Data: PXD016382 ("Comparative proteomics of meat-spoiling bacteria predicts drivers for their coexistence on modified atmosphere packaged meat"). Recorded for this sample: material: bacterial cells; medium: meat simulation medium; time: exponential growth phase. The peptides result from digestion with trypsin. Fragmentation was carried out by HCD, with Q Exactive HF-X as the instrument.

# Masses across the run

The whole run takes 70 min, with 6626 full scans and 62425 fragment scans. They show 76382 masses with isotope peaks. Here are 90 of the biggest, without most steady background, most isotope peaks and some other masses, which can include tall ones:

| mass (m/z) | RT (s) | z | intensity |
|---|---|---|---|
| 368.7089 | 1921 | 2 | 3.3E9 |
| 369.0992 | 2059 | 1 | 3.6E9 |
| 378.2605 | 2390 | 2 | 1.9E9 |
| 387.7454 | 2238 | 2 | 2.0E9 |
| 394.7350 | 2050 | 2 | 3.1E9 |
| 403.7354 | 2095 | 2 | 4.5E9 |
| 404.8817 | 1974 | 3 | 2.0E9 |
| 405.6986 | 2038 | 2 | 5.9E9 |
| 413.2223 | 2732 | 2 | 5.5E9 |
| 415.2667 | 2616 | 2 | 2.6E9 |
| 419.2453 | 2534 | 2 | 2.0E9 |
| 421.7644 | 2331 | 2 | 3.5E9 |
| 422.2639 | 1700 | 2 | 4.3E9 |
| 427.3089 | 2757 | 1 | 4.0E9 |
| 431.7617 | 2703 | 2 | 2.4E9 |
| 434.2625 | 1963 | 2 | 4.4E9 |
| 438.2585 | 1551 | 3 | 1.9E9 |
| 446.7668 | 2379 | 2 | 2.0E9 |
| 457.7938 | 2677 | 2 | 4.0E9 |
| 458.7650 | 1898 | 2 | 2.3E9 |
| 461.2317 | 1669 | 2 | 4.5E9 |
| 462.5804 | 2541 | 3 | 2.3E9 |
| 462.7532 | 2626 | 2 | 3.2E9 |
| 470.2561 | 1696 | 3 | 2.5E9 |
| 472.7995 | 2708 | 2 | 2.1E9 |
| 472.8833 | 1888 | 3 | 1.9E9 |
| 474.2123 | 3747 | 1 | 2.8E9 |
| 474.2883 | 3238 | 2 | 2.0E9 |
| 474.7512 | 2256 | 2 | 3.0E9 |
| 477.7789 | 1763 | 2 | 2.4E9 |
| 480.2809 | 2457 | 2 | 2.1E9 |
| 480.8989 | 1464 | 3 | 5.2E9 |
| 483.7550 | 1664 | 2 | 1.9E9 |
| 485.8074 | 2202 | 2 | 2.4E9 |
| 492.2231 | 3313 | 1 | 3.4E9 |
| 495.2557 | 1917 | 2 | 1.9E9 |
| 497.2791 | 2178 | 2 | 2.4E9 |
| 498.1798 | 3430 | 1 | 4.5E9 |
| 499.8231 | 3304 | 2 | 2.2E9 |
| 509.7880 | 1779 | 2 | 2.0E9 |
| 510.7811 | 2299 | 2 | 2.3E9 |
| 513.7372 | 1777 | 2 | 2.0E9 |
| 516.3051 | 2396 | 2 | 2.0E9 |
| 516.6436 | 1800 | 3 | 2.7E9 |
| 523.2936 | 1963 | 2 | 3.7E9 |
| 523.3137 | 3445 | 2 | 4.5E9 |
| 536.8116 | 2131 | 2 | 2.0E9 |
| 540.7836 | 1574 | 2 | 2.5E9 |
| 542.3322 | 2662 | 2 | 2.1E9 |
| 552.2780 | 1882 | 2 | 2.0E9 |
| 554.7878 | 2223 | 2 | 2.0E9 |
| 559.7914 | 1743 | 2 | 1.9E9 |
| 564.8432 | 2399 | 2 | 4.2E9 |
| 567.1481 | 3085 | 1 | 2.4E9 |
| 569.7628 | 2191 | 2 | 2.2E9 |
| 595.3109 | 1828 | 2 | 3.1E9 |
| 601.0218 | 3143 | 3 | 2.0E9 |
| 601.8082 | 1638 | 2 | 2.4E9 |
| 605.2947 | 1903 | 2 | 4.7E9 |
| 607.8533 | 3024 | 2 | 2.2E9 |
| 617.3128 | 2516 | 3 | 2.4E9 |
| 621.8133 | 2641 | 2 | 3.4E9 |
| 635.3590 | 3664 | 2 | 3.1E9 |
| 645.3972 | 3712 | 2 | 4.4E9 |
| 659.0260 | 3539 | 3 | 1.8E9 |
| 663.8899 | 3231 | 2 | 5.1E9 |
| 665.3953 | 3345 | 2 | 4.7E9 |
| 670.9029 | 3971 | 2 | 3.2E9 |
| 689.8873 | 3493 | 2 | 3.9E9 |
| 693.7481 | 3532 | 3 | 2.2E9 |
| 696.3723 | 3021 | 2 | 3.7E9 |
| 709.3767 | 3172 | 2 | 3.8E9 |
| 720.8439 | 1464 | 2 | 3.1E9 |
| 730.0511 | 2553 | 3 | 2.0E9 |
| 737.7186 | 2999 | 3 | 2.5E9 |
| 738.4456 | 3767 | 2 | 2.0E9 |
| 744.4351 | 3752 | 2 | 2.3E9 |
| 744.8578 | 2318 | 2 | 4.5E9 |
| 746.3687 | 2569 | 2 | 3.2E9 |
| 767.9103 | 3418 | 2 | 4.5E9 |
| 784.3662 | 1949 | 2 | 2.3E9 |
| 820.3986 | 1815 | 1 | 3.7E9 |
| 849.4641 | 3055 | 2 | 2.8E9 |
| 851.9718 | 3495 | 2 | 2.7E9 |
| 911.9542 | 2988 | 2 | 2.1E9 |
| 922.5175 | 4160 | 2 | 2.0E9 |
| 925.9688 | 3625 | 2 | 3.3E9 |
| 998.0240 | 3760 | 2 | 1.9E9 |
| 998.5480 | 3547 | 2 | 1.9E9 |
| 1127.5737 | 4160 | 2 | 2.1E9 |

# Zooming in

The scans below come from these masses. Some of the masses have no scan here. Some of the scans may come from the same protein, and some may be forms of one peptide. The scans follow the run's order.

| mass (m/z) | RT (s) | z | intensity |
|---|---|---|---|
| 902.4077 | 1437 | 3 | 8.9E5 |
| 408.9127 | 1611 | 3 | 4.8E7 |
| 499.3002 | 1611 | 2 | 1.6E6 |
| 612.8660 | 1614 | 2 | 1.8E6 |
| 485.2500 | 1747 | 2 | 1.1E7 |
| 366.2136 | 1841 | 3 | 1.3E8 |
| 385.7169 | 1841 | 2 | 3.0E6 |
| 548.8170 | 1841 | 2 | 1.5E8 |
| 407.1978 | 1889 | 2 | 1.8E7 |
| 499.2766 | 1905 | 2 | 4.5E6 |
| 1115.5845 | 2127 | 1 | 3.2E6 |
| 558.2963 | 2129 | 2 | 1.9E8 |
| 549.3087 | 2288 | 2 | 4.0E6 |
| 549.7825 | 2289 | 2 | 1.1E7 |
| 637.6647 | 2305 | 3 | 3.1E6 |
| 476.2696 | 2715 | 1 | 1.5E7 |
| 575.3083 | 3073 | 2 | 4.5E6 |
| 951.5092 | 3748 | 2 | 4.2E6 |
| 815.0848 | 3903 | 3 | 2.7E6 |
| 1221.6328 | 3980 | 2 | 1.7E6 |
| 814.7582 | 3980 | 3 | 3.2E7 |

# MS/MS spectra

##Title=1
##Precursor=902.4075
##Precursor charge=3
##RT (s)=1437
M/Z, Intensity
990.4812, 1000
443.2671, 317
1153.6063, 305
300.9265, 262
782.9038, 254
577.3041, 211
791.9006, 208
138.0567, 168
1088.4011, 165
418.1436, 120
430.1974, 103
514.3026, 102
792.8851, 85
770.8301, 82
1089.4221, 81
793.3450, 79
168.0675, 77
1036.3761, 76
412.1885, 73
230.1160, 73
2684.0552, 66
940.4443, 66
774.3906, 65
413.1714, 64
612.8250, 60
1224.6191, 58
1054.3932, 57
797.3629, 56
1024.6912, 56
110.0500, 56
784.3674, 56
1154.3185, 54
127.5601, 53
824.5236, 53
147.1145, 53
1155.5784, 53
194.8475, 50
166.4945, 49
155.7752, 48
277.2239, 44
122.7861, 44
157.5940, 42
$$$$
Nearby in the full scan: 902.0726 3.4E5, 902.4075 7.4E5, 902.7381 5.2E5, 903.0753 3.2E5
Assignment: none found

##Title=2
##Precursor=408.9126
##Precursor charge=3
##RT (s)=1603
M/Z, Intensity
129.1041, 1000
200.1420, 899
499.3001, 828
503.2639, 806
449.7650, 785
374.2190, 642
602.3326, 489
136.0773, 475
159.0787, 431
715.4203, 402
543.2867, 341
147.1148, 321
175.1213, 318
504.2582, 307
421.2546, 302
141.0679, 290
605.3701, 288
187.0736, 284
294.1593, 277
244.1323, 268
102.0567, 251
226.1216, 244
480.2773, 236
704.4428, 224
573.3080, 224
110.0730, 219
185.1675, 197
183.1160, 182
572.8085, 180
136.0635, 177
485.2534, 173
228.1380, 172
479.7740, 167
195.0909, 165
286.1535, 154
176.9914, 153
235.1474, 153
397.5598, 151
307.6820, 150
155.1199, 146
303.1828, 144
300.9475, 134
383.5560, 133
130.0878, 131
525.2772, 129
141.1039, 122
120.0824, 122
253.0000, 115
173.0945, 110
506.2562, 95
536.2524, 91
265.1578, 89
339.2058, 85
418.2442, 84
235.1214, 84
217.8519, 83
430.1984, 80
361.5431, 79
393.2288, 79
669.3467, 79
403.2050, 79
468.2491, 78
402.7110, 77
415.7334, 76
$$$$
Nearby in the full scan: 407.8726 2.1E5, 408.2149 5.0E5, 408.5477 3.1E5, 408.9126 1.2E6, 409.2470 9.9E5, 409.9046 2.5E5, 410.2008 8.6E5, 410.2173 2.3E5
Assignment: NLVGHVTGATKK
Est. probability: 0.99
Close rivals: nothing close
From: DUF948 domain-containing protein (RAK27_06810, A0AAW9JXK2)
Marked peaks:
110.0730  immonium H
129.1041  y1-H2O+
130.0878  y1-NH3+
147.1148  y1+
200.1420  a2+
228.1380  b2+
294.1593  int VGH
393.2288  int VGHV
421.2546  y8++
449.7650  y9++
499.3001  y10++
504.2582  b5-NH3+
605.3701  y6+
704.4428  y7+

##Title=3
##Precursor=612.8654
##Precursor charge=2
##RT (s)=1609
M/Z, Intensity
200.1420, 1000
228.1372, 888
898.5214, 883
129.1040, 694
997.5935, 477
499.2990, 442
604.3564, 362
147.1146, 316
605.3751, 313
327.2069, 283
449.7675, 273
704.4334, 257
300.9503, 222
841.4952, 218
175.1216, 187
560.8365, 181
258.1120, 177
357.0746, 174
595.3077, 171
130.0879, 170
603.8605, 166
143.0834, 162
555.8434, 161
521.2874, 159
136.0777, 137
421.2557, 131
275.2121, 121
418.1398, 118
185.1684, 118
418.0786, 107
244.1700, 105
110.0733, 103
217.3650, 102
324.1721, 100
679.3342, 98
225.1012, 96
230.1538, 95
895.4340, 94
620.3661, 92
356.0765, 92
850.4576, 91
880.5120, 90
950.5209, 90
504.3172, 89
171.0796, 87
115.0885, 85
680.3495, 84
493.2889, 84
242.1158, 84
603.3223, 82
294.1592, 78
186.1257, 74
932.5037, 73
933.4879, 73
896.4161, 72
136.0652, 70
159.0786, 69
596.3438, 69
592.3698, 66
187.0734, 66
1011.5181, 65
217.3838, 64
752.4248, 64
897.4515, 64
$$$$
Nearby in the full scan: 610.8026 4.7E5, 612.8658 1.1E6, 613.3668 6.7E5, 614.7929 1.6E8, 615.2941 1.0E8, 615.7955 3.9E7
Same neutral mass as scan 2, at another charge and at about the same time. Recurring here: that scan's b2+, y1+, y6+, y7+, y8++, y9++ and y10++.
Assignment: NLVGHVTGATKK
Est. probability: 0.99
Close rivals: nothing close
From: DUF948 domain-containing protein (RAK27_06810, A0AAW9JXK2)
Marked peaks:
110.0733  immonium H
129.1040  y1-H2O+
130.0879  y1-NH3+
147.1146  y1+
159.0786  int TG
200.1420  a2+
228.1372  b2+
230.1538  int TK
275.2121  y2+
294.1592  int VGH
327.2069  b3+
421.2557  y8++
449.7675  y9++
499.2990  y10++
504.3172  y5+
521.2874  b5+
555.8434  y11++
603.3223  b6-NH3+
603.8605  precursor-H2O++
604.3564  precursor-NH3++
605.3751  y6+
620.3661  b6+
704.4334  y7+
841.4952  y8+
880.5120  y9-H2O+
898.5214  y9+
932.5037  b10-H2O+
933.4879  b10-NH3+
950.5209  b10+
997.5935  y10+

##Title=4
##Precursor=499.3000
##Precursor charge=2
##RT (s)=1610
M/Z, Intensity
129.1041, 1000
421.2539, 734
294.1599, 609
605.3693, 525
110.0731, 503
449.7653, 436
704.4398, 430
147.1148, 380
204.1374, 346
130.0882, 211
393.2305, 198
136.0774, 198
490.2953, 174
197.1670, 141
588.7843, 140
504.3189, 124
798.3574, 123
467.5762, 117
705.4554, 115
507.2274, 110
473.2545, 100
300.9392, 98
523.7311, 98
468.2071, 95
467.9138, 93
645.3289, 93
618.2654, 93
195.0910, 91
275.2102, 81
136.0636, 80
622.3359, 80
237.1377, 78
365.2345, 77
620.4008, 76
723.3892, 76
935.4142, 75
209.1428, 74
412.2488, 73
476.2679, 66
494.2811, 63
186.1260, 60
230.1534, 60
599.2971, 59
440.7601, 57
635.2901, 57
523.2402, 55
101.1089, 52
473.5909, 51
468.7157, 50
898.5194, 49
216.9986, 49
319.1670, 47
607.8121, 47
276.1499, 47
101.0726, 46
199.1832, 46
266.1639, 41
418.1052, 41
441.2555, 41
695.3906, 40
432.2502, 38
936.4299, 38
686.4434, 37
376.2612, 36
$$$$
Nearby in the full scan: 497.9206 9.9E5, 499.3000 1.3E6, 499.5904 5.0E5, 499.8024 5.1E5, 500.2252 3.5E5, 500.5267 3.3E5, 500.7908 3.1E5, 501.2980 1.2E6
Against scan 2, this peptide measures about 227.13 Da lighter. The two peak together, so the shorter may have broken off the longer in the ion source. Shared peaks include that scan's y1+, y6+, y7+, y8++ and y9++.
Assignment: VGHVTGATKK
Est. probability: 0.99
Close rivals: nothing close
From: DUF948 domain-containing protein (RAK27_06810, A0AAW9JXK2)
Marked peaks:
101.1089  immonium K
110.0731  immonium H
129.1041  a2+
130.0882  y1-NH3+
147.1148  y1+
195.0910  int GH
209.1428  int HV-CO
230.1534  int TK
237.1377  int HV
266.1639  a3+
275.2102  y2+
276.1499  b6++
294.1599  b3+
365.2345  a4+
376.2612  y3+
393.2305  b4+
412.2488  y8-H2O++
421.2539  y8++
440.7601  y9-H2O++
441.2555  y9-NH3++
449.7653  y9++
476.2679  b5-H2O+
490.2953  precursor-H2O++
494.2811  b5+
504.3189  y5+
605.3693  y6+
622.3359  b7+
695.3906  a8+
704.4398  y7+
723.3892  b8+
898.5194  y9+

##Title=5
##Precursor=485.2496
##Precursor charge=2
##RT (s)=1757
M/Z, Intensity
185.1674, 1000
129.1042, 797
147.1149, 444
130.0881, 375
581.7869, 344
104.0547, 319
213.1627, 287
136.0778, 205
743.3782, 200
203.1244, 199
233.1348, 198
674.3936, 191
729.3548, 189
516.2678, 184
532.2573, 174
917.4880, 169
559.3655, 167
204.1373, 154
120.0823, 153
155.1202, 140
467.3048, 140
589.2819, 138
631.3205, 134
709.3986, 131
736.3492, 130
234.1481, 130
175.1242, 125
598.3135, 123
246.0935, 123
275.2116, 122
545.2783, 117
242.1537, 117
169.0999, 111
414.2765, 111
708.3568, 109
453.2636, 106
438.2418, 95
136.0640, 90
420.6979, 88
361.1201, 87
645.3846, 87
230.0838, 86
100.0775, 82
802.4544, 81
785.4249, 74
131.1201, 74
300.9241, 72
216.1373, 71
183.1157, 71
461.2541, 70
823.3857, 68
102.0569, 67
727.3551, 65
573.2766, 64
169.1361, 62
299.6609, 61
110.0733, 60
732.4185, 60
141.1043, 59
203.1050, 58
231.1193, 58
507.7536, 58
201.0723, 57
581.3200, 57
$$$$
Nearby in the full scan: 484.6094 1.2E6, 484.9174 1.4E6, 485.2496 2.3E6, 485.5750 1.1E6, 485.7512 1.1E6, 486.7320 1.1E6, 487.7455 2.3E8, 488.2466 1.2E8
Assignment: RYPDGFSK
Est. probability: 0.95
Close rivals: nothing close
From: Nucleotide pyrophosphohydrolase (CKN69_07675, A0A2R8A087)
Marked peaks:
120.0823  immonium F
129.1042  y1-H2O+
130.0881  y1-NH3+
136.0778  immonium Y
147.1149  y1+
216.1373  y2-H2O+
234.1481  y2+
438.2418  y4+
532.2573  b4+
589.2819  b5+
708.3568  a6+
736.3492  b6+
823.3857  b7+

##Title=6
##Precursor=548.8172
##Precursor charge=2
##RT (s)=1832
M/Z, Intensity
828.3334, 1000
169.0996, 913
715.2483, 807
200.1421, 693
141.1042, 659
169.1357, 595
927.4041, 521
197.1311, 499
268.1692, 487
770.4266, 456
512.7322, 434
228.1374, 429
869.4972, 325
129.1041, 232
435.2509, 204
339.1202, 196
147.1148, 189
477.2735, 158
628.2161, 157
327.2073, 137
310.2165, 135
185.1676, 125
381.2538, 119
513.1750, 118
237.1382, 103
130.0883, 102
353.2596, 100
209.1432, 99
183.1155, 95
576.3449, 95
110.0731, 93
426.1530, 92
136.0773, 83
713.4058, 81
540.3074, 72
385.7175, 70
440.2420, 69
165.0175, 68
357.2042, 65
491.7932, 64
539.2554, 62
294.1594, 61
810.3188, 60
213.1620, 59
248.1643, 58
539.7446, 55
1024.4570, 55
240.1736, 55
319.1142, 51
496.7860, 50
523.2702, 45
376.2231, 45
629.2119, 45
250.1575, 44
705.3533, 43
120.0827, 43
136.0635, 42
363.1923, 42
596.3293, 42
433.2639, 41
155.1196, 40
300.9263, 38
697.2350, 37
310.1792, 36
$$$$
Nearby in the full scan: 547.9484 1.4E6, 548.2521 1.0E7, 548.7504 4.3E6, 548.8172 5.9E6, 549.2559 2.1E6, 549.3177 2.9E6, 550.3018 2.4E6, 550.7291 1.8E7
Relative to scan 2, the neutral mass is about 128.10 Da lighter. Recurring here: that scan's b2+ and y1+. Shifted by that mass, divided by the ion's charge: that scan's y6+ to 477.2735 (y5+ here), y7+ to 576.3449 (y6+ here), y8++ to 357.2042 (y7++ here), y9++ to 385.7175 (y8++ here), y10++ to 435.2509 (y9++ here).
Assignment: NLVGHVTGATK
Est. probability: 0.99
Close rivals: nothing close
From: DUF948 domain-containing protein (RAK27_06810, A0AAW9JXK2)
Marked peaks:
110.0731  immonium H
129.1041  y1-H2O+
130.0883  y1-NH3+
147.1148  y1+
200.1421  a2+
228.1374  b2+
248.1643  y2+
294.1594  int VGH
310.1792  b3-NH3+
327.2073  b3+
357.2042  y7++
376.2231  y4+
385.7175  y8++
435.2509  y9++
477.2735  y5+
491.7932  y10++
540.3074  precursor-NH3++
576.3449  y6+
713.4058  y7+
770.4266  y8+
869.4972  y9+

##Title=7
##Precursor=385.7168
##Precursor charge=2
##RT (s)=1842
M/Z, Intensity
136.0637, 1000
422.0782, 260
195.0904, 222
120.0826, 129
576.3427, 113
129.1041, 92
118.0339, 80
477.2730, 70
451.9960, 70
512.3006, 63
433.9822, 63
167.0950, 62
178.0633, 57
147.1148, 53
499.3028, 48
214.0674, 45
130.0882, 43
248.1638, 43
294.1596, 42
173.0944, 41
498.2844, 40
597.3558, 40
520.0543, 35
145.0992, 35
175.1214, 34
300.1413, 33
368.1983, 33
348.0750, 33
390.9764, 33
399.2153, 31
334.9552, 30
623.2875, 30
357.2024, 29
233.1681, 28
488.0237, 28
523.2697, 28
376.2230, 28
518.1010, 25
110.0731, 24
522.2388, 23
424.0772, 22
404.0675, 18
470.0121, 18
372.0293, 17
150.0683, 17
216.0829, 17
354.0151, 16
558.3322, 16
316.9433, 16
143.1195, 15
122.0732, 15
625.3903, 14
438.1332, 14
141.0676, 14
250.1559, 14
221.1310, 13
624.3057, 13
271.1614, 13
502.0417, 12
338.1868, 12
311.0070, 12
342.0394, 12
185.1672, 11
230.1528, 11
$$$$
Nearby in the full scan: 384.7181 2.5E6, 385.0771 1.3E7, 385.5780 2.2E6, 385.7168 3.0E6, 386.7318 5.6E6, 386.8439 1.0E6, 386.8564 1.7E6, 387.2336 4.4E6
Relative to scan 6, the neutral mass is about 326.20 Da lighter. The two peak together, so the shorter may have broken off the longer in the ion source. Shared peaks include that scan's y1+, y2+, y4+, y5+, y6+ and y7++.
Assignment: GHVTGATK
Est. probability: 0.99
Close rivals: nothing close
From: DUF948 domain-containing protein (RAK27_06810, A0AAW9JXK2)
Marked peaks:
110.0731  immonium H
129.1041  y1-H2O+
130.0882  y1-NH3+
147.1148  y1+
167.0950  a2+
195.0904  b2+
230.1528  y2-H2O+
248.1638  y2+
294.1596  b3+
338.1868  int HVT
357.2024  y7++
376.2230  y4+
477.2730  y5+
523.2697  b6+
558.3322  y6-H2O+
576.3427  y6+

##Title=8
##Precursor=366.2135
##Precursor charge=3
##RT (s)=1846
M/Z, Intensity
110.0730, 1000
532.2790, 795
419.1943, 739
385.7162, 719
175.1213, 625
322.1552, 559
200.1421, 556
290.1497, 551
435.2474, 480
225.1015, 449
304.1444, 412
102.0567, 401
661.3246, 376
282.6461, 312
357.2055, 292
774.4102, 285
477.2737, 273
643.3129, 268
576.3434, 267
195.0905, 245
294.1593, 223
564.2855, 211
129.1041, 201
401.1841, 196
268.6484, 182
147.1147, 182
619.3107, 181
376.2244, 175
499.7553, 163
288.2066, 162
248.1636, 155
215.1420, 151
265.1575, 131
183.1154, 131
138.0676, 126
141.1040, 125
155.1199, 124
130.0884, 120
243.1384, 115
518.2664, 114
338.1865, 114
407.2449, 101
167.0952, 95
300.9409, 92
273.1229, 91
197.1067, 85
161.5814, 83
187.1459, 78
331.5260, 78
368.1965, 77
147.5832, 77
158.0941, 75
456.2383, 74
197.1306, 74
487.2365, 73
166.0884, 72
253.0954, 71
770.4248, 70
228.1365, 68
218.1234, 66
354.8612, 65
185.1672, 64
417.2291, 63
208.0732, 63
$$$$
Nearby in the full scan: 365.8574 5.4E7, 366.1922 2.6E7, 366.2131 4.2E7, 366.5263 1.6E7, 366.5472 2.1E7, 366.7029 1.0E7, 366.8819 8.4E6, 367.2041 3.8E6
Same neutral mass as scan 6, in a different charge state and at about the same time. Recurring here: scan 6's y2+, y4+, y5+, y6+, y7++, y8+, y8++ and y9++.
Assignment: NLVGHVTGATK
Est. probability: 0.99
Close rivals: nothing close
From: DUF948 domain-containing protein (RAK27_06810, A0AAW9JXK2)
Marked peaks:
110.0730  immonium H
129.1041  y1-H2O+
130.0884  y1-NH3+
147.1147  y1+
200.1421  a2+
228.1365  b2+
248.1636  y2+
294.1593  int VGH
338.1865  int HVT
357.2055  y7++
376.2244  y4+
385.7162  y8++
407.2449  int LVGH
435.2474  y9++
477.2737  y5+
576.3434  y6+
770.4248  y8+

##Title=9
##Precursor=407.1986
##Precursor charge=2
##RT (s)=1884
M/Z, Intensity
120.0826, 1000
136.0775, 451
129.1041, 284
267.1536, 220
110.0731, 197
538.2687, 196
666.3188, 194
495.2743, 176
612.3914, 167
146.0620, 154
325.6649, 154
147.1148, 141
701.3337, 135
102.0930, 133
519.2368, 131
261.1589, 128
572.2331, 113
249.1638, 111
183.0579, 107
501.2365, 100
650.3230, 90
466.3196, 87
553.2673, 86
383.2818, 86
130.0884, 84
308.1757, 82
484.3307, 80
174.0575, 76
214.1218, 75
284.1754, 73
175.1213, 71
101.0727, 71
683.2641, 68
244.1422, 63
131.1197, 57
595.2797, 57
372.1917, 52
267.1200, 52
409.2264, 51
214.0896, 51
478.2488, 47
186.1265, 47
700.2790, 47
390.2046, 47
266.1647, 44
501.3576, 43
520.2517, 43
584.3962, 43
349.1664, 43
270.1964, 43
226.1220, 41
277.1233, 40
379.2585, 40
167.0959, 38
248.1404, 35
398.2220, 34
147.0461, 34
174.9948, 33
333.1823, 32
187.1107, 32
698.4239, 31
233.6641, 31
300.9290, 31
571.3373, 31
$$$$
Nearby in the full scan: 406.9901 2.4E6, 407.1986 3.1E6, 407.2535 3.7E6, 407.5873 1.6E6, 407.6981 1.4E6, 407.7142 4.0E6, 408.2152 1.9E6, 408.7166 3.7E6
Assignment: YPDGFSK
Est. probability: 0.75
Close rivals: something unlisted - 0.25
From: Nucleotide pyrophosphohydrolase (CKN69_07675, A0A2R8A087), if the peptide is right
Marked peaks:
120.0826  immonium F
130.0884  y1-NH3+
136.0775  immonium Y
147.1148  y1+
325.6649  y6++
553.2673  y5+
650.3230  y6+

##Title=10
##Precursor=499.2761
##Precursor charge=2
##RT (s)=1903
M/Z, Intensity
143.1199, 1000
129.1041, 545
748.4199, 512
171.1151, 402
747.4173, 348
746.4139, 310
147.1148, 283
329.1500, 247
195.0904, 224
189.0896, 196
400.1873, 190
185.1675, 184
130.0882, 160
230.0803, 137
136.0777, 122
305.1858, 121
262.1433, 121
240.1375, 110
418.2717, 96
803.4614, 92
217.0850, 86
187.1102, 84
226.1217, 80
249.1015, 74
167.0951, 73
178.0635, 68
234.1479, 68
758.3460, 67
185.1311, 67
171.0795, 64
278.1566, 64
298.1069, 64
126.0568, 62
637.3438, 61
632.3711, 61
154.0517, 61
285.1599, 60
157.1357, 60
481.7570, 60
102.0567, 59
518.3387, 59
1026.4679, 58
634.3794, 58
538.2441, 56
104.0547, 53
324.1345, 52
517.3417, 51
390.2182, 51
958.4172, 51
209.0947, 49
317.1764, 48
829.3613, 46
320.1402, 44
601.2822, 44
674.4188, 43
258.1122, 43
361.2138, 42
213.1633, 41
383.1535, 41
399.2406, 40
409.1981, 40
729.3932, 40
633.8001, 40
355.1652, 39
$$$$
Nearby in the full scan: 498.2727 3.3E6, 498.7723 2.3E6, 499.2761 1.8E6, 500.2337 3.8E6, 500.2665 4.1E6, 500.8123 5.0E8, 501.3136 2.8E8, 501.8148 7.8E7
Assignment: GHESLLVDK
Est. probability: 0.90
Close rivals: nothing close
From: DUF72 domain-containing protein (RAK27_11230, A0AAW9JUH2)
Marked peaks:
102.0567  immonium E
129.1041  y1-H2O+
130.0882  y1-NH3+
147.1148  y1+
167.0951  a2+
195.0904  b2+
262.1433  y2+
324.1345  b3+
361.2138  y3+
637.3438  b6+
674.4188  y6+
803.4614  y7+

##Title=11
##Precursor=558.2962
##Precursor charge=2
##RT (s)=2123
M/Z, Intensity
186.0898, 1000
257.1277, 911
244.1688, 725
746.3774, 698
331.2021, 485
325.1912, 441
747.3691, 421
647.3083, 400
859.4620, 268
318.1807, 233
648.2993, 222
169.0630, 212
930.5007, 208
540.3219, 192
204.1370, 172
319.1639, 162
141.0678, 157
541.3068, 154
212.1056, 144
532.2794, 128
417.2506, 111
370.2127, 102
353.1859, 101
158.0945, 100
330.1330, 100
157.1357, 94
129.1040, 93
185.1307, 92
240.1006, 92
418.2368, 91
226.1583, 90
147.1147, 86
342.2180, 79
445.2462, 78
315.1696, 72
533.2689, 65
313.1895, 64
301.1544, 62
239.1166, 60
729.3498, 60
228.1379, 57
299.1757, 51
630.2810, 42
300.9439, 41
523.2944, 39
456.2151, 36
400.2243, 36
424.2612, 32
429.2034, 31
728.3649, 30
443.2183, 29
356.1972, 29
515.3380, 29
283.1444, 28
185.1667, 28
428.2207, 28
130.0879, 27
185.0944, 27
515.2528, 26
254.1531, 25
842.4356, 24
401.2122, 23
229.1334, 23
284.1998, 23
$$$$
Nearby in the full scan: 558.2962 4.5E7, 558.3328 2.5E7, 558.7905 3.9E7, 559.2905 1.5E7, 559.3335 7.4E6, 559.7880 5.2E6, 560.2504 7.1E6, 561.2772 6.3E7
Assignment: ANALVDDVNGK
Est. probability: 0.99
Close rivals: nothing close
From: DUF948 domain-containing protein (RAK27_06810, A0AAW9JXK2)
Marked peaks:
129.1040  y1-H2O+
130.0879  y1-NH3+
147.1147  y1+
157.1357  int AL-CO
158.0945  a2+
169.0630  b2-NH3+
185.1307  int AL
186.0898  b2+
204.1370  y2+
229.1334  a3+
239.1166  b3-H2O+
240.1006  b3-NH3+
257.1277  b3+
284.1998  int ALV
299.1757  int NAL
301.1544  y3-NH3+
318.1807  y3+
330.1330  int VDD
342.2180  a4+
353.1859  b4-NH3+
370.2127  b4+
400.2243  y4-NH3+
417.2506  y4+
429.2034  int VDDV
443.2183  int LVDD
515.2528  y5-NH3+
532.2794  y5+
630.2810  y6-NH3+
647.3083  y6+
728.3649  y7-H2O+
729.3498  y7-NH3+
746.3774  y7+
842.4356  y8-NH3+
859.4620  y8+
930.5007  y9+

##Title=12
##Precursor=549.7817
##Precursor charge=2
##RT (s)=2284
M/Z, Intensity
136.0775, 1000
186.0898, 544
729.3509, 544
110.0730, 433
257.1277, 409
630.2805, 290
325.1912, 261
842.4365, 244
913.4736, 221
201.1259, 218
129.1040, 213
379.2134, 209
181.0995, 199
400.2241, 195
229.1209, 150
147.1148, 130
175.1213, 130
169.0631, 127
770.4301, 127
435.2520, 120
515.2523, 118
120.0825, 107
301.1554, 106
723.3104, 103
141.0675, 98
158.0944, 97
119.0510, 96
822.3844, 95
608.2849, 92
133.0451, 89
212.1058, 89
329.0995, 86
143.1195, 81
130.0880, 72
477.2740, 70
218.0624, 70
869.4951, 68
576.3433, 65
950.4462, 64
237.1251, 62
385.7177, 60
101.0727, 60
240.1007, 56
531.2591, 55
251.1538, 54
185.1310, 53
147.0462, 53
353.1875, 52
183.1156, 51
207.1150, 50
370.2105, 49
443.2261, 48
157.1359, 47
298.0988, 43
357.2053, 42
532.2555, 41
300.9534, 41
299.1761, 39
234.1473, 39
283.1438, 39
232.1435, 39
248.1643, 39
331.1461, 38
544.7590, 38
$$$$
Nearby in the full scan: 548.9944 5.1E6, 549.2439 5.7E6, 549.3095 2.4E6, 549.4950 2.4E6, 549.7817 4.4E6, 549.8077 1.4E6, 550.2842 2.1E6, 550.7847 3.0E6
Relative to scan 11, this peptide measures about 17.03 Da lighter. Shared peaks include that scan's b2+, b3+, b4+ and y1+. Shifted by that mass: that scan's y3+ to 301.1554, y4+ to 400.2241, y5+ to 515.2523, y6+ to 630.2805, y7+ to 729.3509.
Assignment: ANALVDDVN(-nh3)GK
Est. probability: 0.75
Close rivals: something unlisted - 0.25
From: DUF948 domain-containing protein (RAK27_06810, A0AAW9JXK2), if the peptide is right
Marked peaks:
129.1040  y1-H2O+
130.0880  y1-NH3+
147.1148  y1+
158.0944  a2+
169.0631  b2-NH3+
186.0898  b2+
240.1007  b3-NH3+
257.1277  b3+
283.1438  y3-H2O+
299.1761  int NAL
301.1554  y3+
353.1875  b4-NH3+
370.2105  b4+
400.2241  y4+
515.2523  y5+
630.2805  y6+
729.3509  y7+
842.4365  y8+
913.4736  y9+

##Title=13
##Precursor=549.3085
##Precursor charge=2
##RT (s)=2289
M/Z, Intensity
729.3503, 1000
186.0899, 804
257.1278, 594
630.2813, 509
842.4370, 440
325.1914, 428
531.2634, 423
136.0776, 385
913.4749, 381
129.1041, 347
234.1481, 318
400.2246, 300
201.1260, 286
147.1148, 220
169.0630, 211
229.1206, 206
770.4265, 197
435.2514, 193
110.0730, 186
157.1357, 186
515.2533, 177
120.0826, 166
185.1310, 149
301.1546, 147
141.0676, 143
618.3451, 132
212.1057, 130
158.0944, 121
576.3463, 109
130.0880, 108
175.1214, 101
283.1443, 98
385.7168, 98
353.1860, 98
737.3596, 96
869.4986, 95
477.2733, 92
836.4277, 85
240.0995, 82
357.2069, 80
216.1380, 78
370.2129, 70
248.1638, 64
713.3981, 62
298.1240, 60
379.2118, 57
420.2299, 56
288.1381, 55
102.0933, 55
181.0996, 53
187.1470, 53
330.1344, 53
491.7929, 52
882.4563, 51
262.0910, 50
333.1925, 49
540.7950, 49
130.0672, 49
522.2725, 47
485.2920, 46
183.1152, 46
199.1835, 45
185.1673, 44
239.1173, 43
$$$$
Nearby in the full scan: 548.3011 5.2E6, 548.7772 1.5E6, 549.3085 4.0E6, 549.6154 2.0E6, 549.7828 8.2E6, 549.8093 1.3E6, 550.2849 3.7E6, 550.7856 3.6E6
Against scan 6, this peptide measures about 0.98 Da heavier. Shared peaks include scan 6's y6+, y7+, y7++, y8+, y8++, y9+, y9++ and y10++. Shifted by that mass: that scan's b2+ to 229.1206.
Assignment: N(deam)LVGHVTGATK
Est. probability: 0.99
Close rivals: nothing close
From: DUF948 domain-containing protein (RAK27_06810, A0AAW9JXK2)
Marked peaks:
110.0730  immonium H
129.1041  y1-H2O+
130.0880  y1-NH3+
147.1148  y1+
201.1260  a2+
229.1206  b2+
248.1638  y2+
353.1860  b7-NH3++
357.2069  y7++
385.7168  y8++
435.2514  y9++
477.2733  y5+
491.7929  y10++
522.2725  b5+
540.7950  precursor-NH3++
576.3463  y6+
713.3981  y7+
770.4265  y8+
869.4986  y9+

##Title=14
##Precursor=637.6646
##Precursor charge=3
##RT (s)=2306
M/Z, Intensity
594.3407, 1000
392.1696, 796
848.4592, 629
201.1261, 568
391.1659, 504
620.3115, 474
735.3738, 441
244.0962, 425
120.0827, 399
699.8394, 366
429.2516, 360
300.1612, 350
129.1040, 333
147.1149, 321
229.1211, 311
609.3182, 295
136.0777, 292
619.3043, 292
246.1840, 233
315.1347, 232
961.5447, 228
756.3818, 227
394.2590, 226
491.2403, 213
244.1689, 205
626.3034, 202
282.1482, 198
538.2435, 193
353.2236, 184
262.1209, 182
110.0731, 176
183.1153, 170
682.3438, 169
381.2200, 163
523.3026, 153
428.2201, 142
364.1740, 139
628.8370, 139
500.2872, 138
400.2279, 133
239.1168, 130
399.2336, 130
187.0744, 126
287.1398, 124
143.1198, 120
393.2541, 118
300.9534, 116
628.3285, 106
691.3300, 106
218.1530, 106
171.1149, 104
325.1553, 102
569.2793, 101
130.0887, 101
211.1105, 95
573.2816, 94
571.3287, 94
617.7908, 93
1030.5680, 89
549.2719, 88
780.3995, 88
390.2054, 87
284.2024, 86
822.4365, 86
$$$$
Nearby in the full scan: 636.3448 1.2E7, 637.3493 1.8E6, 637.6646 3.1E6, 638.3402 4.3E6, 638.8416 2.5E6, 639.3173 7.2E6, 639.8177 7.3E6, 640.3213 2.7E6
Assignment: EVAVIFNNNSGGHAAPNAK isolated at M+1
Est. probability: 0.99
Close rivals: nothing close
From: DUF72 domain-containing protein (RAK27_11230, A0AAW9JUH2)
Marked peaks:
110.0731  immonium H
120.0827  immonium F
129.1040  y1-H2O+
130.0887  y1-NH3+
147.1149  y1+
201.1261  a2+
211.1105  b2-H2O+
218.1530  y2+
229.1211  b2+
282.1482  b3-H2O+
284.2024  int AVI
300.1612  b3+
381.2200  b4-H2O+
399.2336  b4+
429.2516  y4+
500.2872  y5+
569.2793  y12++
571.3287  y6+
617.7908  y13-NH3++
626.3034  y13++
691.3300  y14-NH3++
699.8394  y14++
756.3818  y15++
822.4365  y9+

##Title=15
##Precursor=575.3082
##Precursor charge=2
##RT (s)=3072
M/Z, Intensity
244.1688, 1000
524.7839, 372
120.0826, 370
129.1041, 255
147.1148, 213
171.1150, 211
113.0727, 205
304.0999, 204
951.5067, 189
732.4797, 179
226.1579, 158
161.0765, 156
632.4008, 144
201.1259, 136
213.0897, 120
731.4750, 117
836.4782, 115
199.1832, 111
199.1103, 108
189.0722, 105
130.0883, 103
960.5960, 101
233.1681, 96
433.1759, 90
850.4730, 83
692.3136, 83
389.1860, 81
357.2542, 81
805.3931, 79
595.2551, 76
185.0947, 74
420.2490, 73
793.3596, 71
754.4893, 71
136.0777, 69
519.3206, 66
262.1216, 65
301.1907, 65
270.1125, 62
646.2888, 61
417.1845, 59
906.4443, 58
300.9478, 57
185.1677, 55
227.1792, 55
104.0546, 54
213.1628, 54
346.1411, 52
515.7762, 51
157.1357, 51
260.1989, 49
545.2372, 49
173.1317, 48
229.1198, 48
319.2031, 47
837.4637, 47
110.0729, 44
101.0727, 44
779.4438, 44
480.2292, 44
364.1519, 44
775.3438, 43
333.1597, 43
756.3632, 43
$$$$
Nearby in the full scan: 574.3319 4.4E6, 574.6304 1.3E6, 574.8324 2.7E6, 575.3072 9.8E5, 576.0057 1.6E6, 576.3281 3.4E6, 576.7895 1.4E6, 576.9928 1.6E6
Assignment: TPDGFQFIPK
Est. probability: 0.99
Close rivals: nothing close
From: DUF72 domain-containing protein (RAK27_11230, A0AAW9JUH2)
Marked peaks:
101.0727  immonium Q
120.0826  immonium F
129.1041  y1-H2O+
130.0883  y1-NH3+
147.1148  y1+
171.1150  a2+
185.0947  int PD-CO
199.1103  b2+
213.0897  int PD
226.1579  y2-H2O+
244.1688  y2+
270.1125  int PDG
333.1597  int GFQ
357.2542  y3+
480.2292  int GFQF
515.7762  y9-H2O++
524.7839  y9++
646.2888  b6+
692.3136  int PDGFQF
775.3438  b7-H2O+
793.3596  b7+
836.4782  y7+
906.4443  b8+
951.5067  y8+
Looks chimeric with: GMDIVIVTTAK [z=2] - b2+ 189.0722, b3+ 304.0999, y3+ 319.2031, b4+ 417.1845, y4+ 420.2490, y5+ 519.3206, y7+ 731.4750

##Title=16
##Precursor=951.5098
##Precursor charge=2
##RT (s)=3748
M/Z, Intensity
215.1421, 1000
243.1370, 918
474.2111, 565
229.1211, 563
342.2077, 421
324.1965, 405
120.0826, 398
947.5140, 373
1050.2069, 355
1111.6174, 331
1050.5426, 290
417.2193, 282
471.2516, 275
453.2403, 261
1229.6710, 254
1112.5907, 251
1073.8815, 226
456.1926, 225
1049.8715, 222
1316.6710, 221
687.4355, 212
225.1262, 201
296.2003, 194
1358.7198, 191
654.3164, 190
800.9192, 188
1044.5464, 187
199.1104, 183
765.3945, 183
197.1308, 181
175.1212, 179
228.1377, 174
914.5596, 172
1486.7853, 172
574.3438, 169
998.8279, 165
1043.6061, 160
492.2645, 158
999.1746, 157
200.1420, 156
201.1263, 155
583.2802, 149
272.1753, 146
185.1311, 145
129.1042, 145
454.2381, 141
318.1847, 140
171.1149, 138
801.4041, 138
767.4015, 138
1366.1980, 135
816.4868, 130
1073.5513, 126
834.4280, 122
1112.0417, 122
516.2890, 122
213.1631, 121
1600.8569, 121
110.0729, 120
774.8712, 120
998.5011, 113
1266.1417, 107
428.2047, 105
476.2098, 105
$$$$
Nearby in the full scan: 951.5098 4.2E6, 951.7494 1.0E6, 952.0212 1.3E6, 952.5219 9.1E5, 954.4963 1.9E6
Assignment: unassigned

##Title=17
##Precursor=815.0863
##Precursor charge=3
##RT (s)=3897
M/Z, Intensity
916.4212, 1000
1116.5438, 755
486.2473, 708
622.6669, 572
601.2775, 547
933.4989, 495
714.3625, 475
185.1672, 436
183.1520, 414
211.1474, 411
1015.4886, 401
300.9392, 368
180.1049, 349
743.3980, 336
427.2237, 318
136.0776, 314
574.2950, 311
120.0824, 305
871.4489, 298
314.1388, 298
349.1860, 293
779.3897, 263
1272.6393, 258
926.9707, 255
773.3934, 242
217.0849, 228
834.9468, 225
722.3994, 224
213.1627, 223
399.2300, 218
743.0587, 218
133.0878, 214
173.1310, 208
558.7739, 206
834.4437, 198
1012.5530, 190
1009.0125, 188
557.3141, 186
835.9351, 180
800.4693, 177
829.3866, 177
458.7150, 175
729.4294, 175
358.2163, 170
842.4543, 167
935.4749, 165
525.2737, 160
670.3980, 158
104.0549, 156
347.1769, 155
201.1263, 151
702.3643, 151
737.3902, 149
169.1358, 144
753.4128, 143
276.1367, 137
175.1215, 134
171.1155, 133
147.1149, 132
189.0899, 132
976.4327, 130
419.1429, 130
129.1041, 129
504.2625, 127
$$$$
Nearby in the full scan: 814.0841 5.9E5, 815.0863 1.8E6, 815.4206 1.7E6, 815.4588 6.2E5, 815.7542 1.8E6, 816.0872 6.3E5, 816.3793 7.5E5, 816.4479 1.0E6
Assignment: TDPLFQAIGDLGVTVSDLN(deam)HSSR
Est. probability: 0.99
Close rivals: nothing close
From: DUF948 domain-containing protein (RAK27_06810, A0AAW9JXK2)
Marked peaks:
120.0824  immonium F
171.1155  int IG
173.1310  int VT-CO
175.1215  y1+
183.1520  int PL-CO
189.0899  a2+
201.1263  int VT
211.1474  int PL
217.0849  b2+
276.1367  int FQ
314.1388  b3+
347.1769  int FQA
349.1860  y3+
358.2163  int PLF
399.2300  a4+
427.2237  b4+
458.7150  y8++
486.2473  y4+
557.3141  int PLFQA
558.7739  y10++
574.2950  b5+
601.2775  y5+
670.3980  int PLFQAI
714.3625  y6+
743.0587  y21+++
743.3980  y21+++ 13C
773.3934  b7+
779.3897  y15++
829.3866  y7+
835.9351  y16++
871.4489  y17++
916.4212  y8+
926.9707  y18-NH3++
935.4749  y18++
1009.0125  y19++
1015.4886  y9+
1116.5438  y10+
1272.6393  y12+

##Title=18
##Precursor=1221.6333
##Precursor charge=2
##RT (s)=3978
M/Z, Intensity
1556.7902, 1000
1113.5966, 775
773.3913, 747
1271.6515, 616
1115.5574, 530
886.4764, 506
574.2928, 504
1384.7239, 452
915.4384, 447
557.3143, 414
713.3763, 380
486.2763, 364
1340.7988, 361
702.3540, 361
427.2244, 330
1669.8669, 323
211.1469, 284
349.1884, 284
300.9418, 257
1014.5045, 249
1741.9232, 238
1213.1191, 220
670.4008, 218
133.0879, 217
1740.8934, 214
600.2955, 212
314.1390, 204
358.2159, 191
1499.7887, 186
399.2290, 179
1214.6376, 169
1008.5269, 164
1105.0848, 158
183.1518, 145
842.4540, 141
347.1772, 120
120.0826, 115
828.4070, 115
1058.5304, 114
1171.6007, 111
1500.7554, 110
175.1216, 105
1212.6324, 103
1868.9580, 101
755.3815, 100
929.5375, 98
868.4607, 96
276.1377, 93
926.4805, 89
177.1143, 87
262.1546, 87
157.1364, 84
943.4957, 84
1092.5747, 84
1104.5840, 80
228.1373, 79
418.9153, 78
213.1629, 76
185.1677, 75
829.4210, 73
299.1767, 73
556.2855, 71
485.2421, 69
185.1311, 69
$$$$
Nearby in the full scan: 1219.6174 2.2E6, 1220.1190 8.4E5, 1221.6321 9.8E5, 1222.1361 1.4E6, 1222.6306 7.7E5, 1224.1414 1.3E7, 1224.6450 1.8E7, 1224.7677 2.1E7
Relative to scan 17, this peptide measures about 0.99 Da lighter. Shared peaks include that scan's b3+, b4+, b5+, b7+, y1+ and y3+. Moved by the same mass: scan 17's y5+ to 600.2955, y6+ to 713.3763, y7+ to 828.4070, y8+ to 915.4384, y9+ to 1014.5045.
Assignment: TDPLFQAIGDLGVTVSDLNHSSR
Est. probability: 0.99
Close rivals: nothing close
From: DUF948 domain-containing protein (RAK27_06810, A0AAW9JXK2)
Marked peaks:
120.0826  immonium F
157.1364  int AI-CO
175.1216  y1+
183.1518  int PL-CO
185.1311  int AI
211.1469  int PL
228.1373  int LN
262.1546  y2+
276.1377  int FQ
314.1390  b3+
347.1772  int FQA
349.1884  y3+
358.2159  int PLF
399.2290  a4+
427.2244  b4+
486.2763  int PLFQ
556.2855  b5-H2O+
557.3143  int PLFQA
574.2928  b5+
600.2955  y5+
670.4008  int PLFQAI
702.3540  b6+
713.3763  y6+
755.3815  b7-H2O+
773.3913  b7+
828.4070  y7+
868.4607  b8-H2O+
886.4764  b8+
915.4384  y8+
926.4805  y18-NH3++
943.4957  b9+
1008.5269  y19++
1014.5045  y9+
1058.5304  b10+
1104.5840  y21-H2O++
1105.0848  y21-NH3++
1113.5966  y21++
1115.5574  y10+
1171.6007  b11+
1212.6324  precursor-H2O++
1213.1191  precursor-NH3++
1214.6376  y11+
1271.6515  y12+
1384.7239  y13+
1556.7902  y15+
1669.8669  y16+
1740.8934  y17+
1868.9580  y18+

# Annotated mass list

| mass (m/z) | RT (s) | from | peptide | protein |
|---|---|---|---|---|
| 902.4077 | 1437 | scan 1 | no label | - |
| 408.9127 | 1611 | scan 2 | NLVGHVTGATKK | DUF948 domain-containing protein (A0AAW9JXK2) |
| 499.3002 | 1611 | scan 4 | VGHVTGATKK | DUF948 domain-containing protein (A0AAW9JXK2) |
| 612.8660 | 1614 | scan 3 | NLVGHVTGATKK | DUF948 domain-containing protein (A0AAW9JXK2) |
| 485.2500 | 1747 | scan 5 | RYPDGFSK | Nucleotide pyrophosphohydrolase (A0A2R8A087) |
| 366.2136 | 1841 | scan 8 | NLVGHVTGATK | DUF948 domain-containing protein (A0AAW9JXK2) |
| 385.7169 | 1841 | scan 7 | GHVTGATK | DUF948 domain-containing protein (A0AAW9JXK2) |
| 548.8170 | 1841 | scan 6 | NLVGHVTGATK | DUF948 domain-containing protein (A0AAW9JXK2) |
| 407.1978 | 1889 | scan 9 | YPDGFSK (uncertain) | Nucleotide pyrophosphohydrolase (A0A2R8A087), if the peptide is right |
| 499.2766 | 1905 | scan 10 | GHESLLVDK | DUF72 domain-containing protein (A0AAW9JUH2) |
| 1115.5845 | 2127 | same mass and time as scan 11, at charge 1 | ANALVDDVNGK | DUF948 domain-containing protein (A0AAW9JXK2) |
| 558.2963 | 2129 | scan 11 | ANALVDDVNGK | DUF948 domain-containing protein (A0AAW9JXK2) |
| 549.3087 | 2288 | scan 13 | N(deam)LVGHVTGATK | DUF948 domain-containing protein (A0AAW9JXK2) |
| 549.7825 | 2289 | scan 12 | ANALVDDVN(-nh3)GK (uncertain) | DUF948 domain-containing protein (A0AAW9JXK2), if the peptide is right |
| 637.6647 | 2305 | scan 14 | EVAVIFNNNSGGHAAPNAK isolated at M+1 | DUF72 domain-containing protein (A0AAW9JUH2) |
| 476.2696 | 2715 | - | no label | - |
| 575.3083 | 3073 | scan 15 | TPDGFQFIPK | DUF72 domain-containing protein (A0AAW9JUH2) |
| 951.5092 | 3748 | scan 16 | no label | - |
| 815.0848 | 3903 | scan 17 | TDPLFQAIGDLGVTVSDLN(deam)HSSR | DUF948 domain-containing protein (A0AAW9JXK2) |
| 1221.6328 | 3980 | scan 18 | TDPLFQAIGDLGVTVSDLNHSSR | DUF948 domain-containing protein (A0AAW9JXK2) |
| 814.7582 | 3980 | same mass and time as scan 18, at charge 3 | TDPLFQAIGDLGVTVSDLNHSSR | DUF948 domain-containing protein (A0AAW9JXK2) |

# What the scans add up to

- Scans 2, 3, 4, 6, 7, 8, 11, 13, 17 and 18: 6 peptides of DUF948 domain-containing protein (RAK27_06810, A0AAW9JXK2). These scans cover residues 68-78 and 82-116 of its 147 residues. Scan 12 may belong here too.
- Scans 10, 14 and 15: 3 peptides of DUF72 domain-containing protein (RAK27_11230, A0AAW9JUH2). These scans cover residues 11-19, 55-64 and 239-257 of its 280 residues.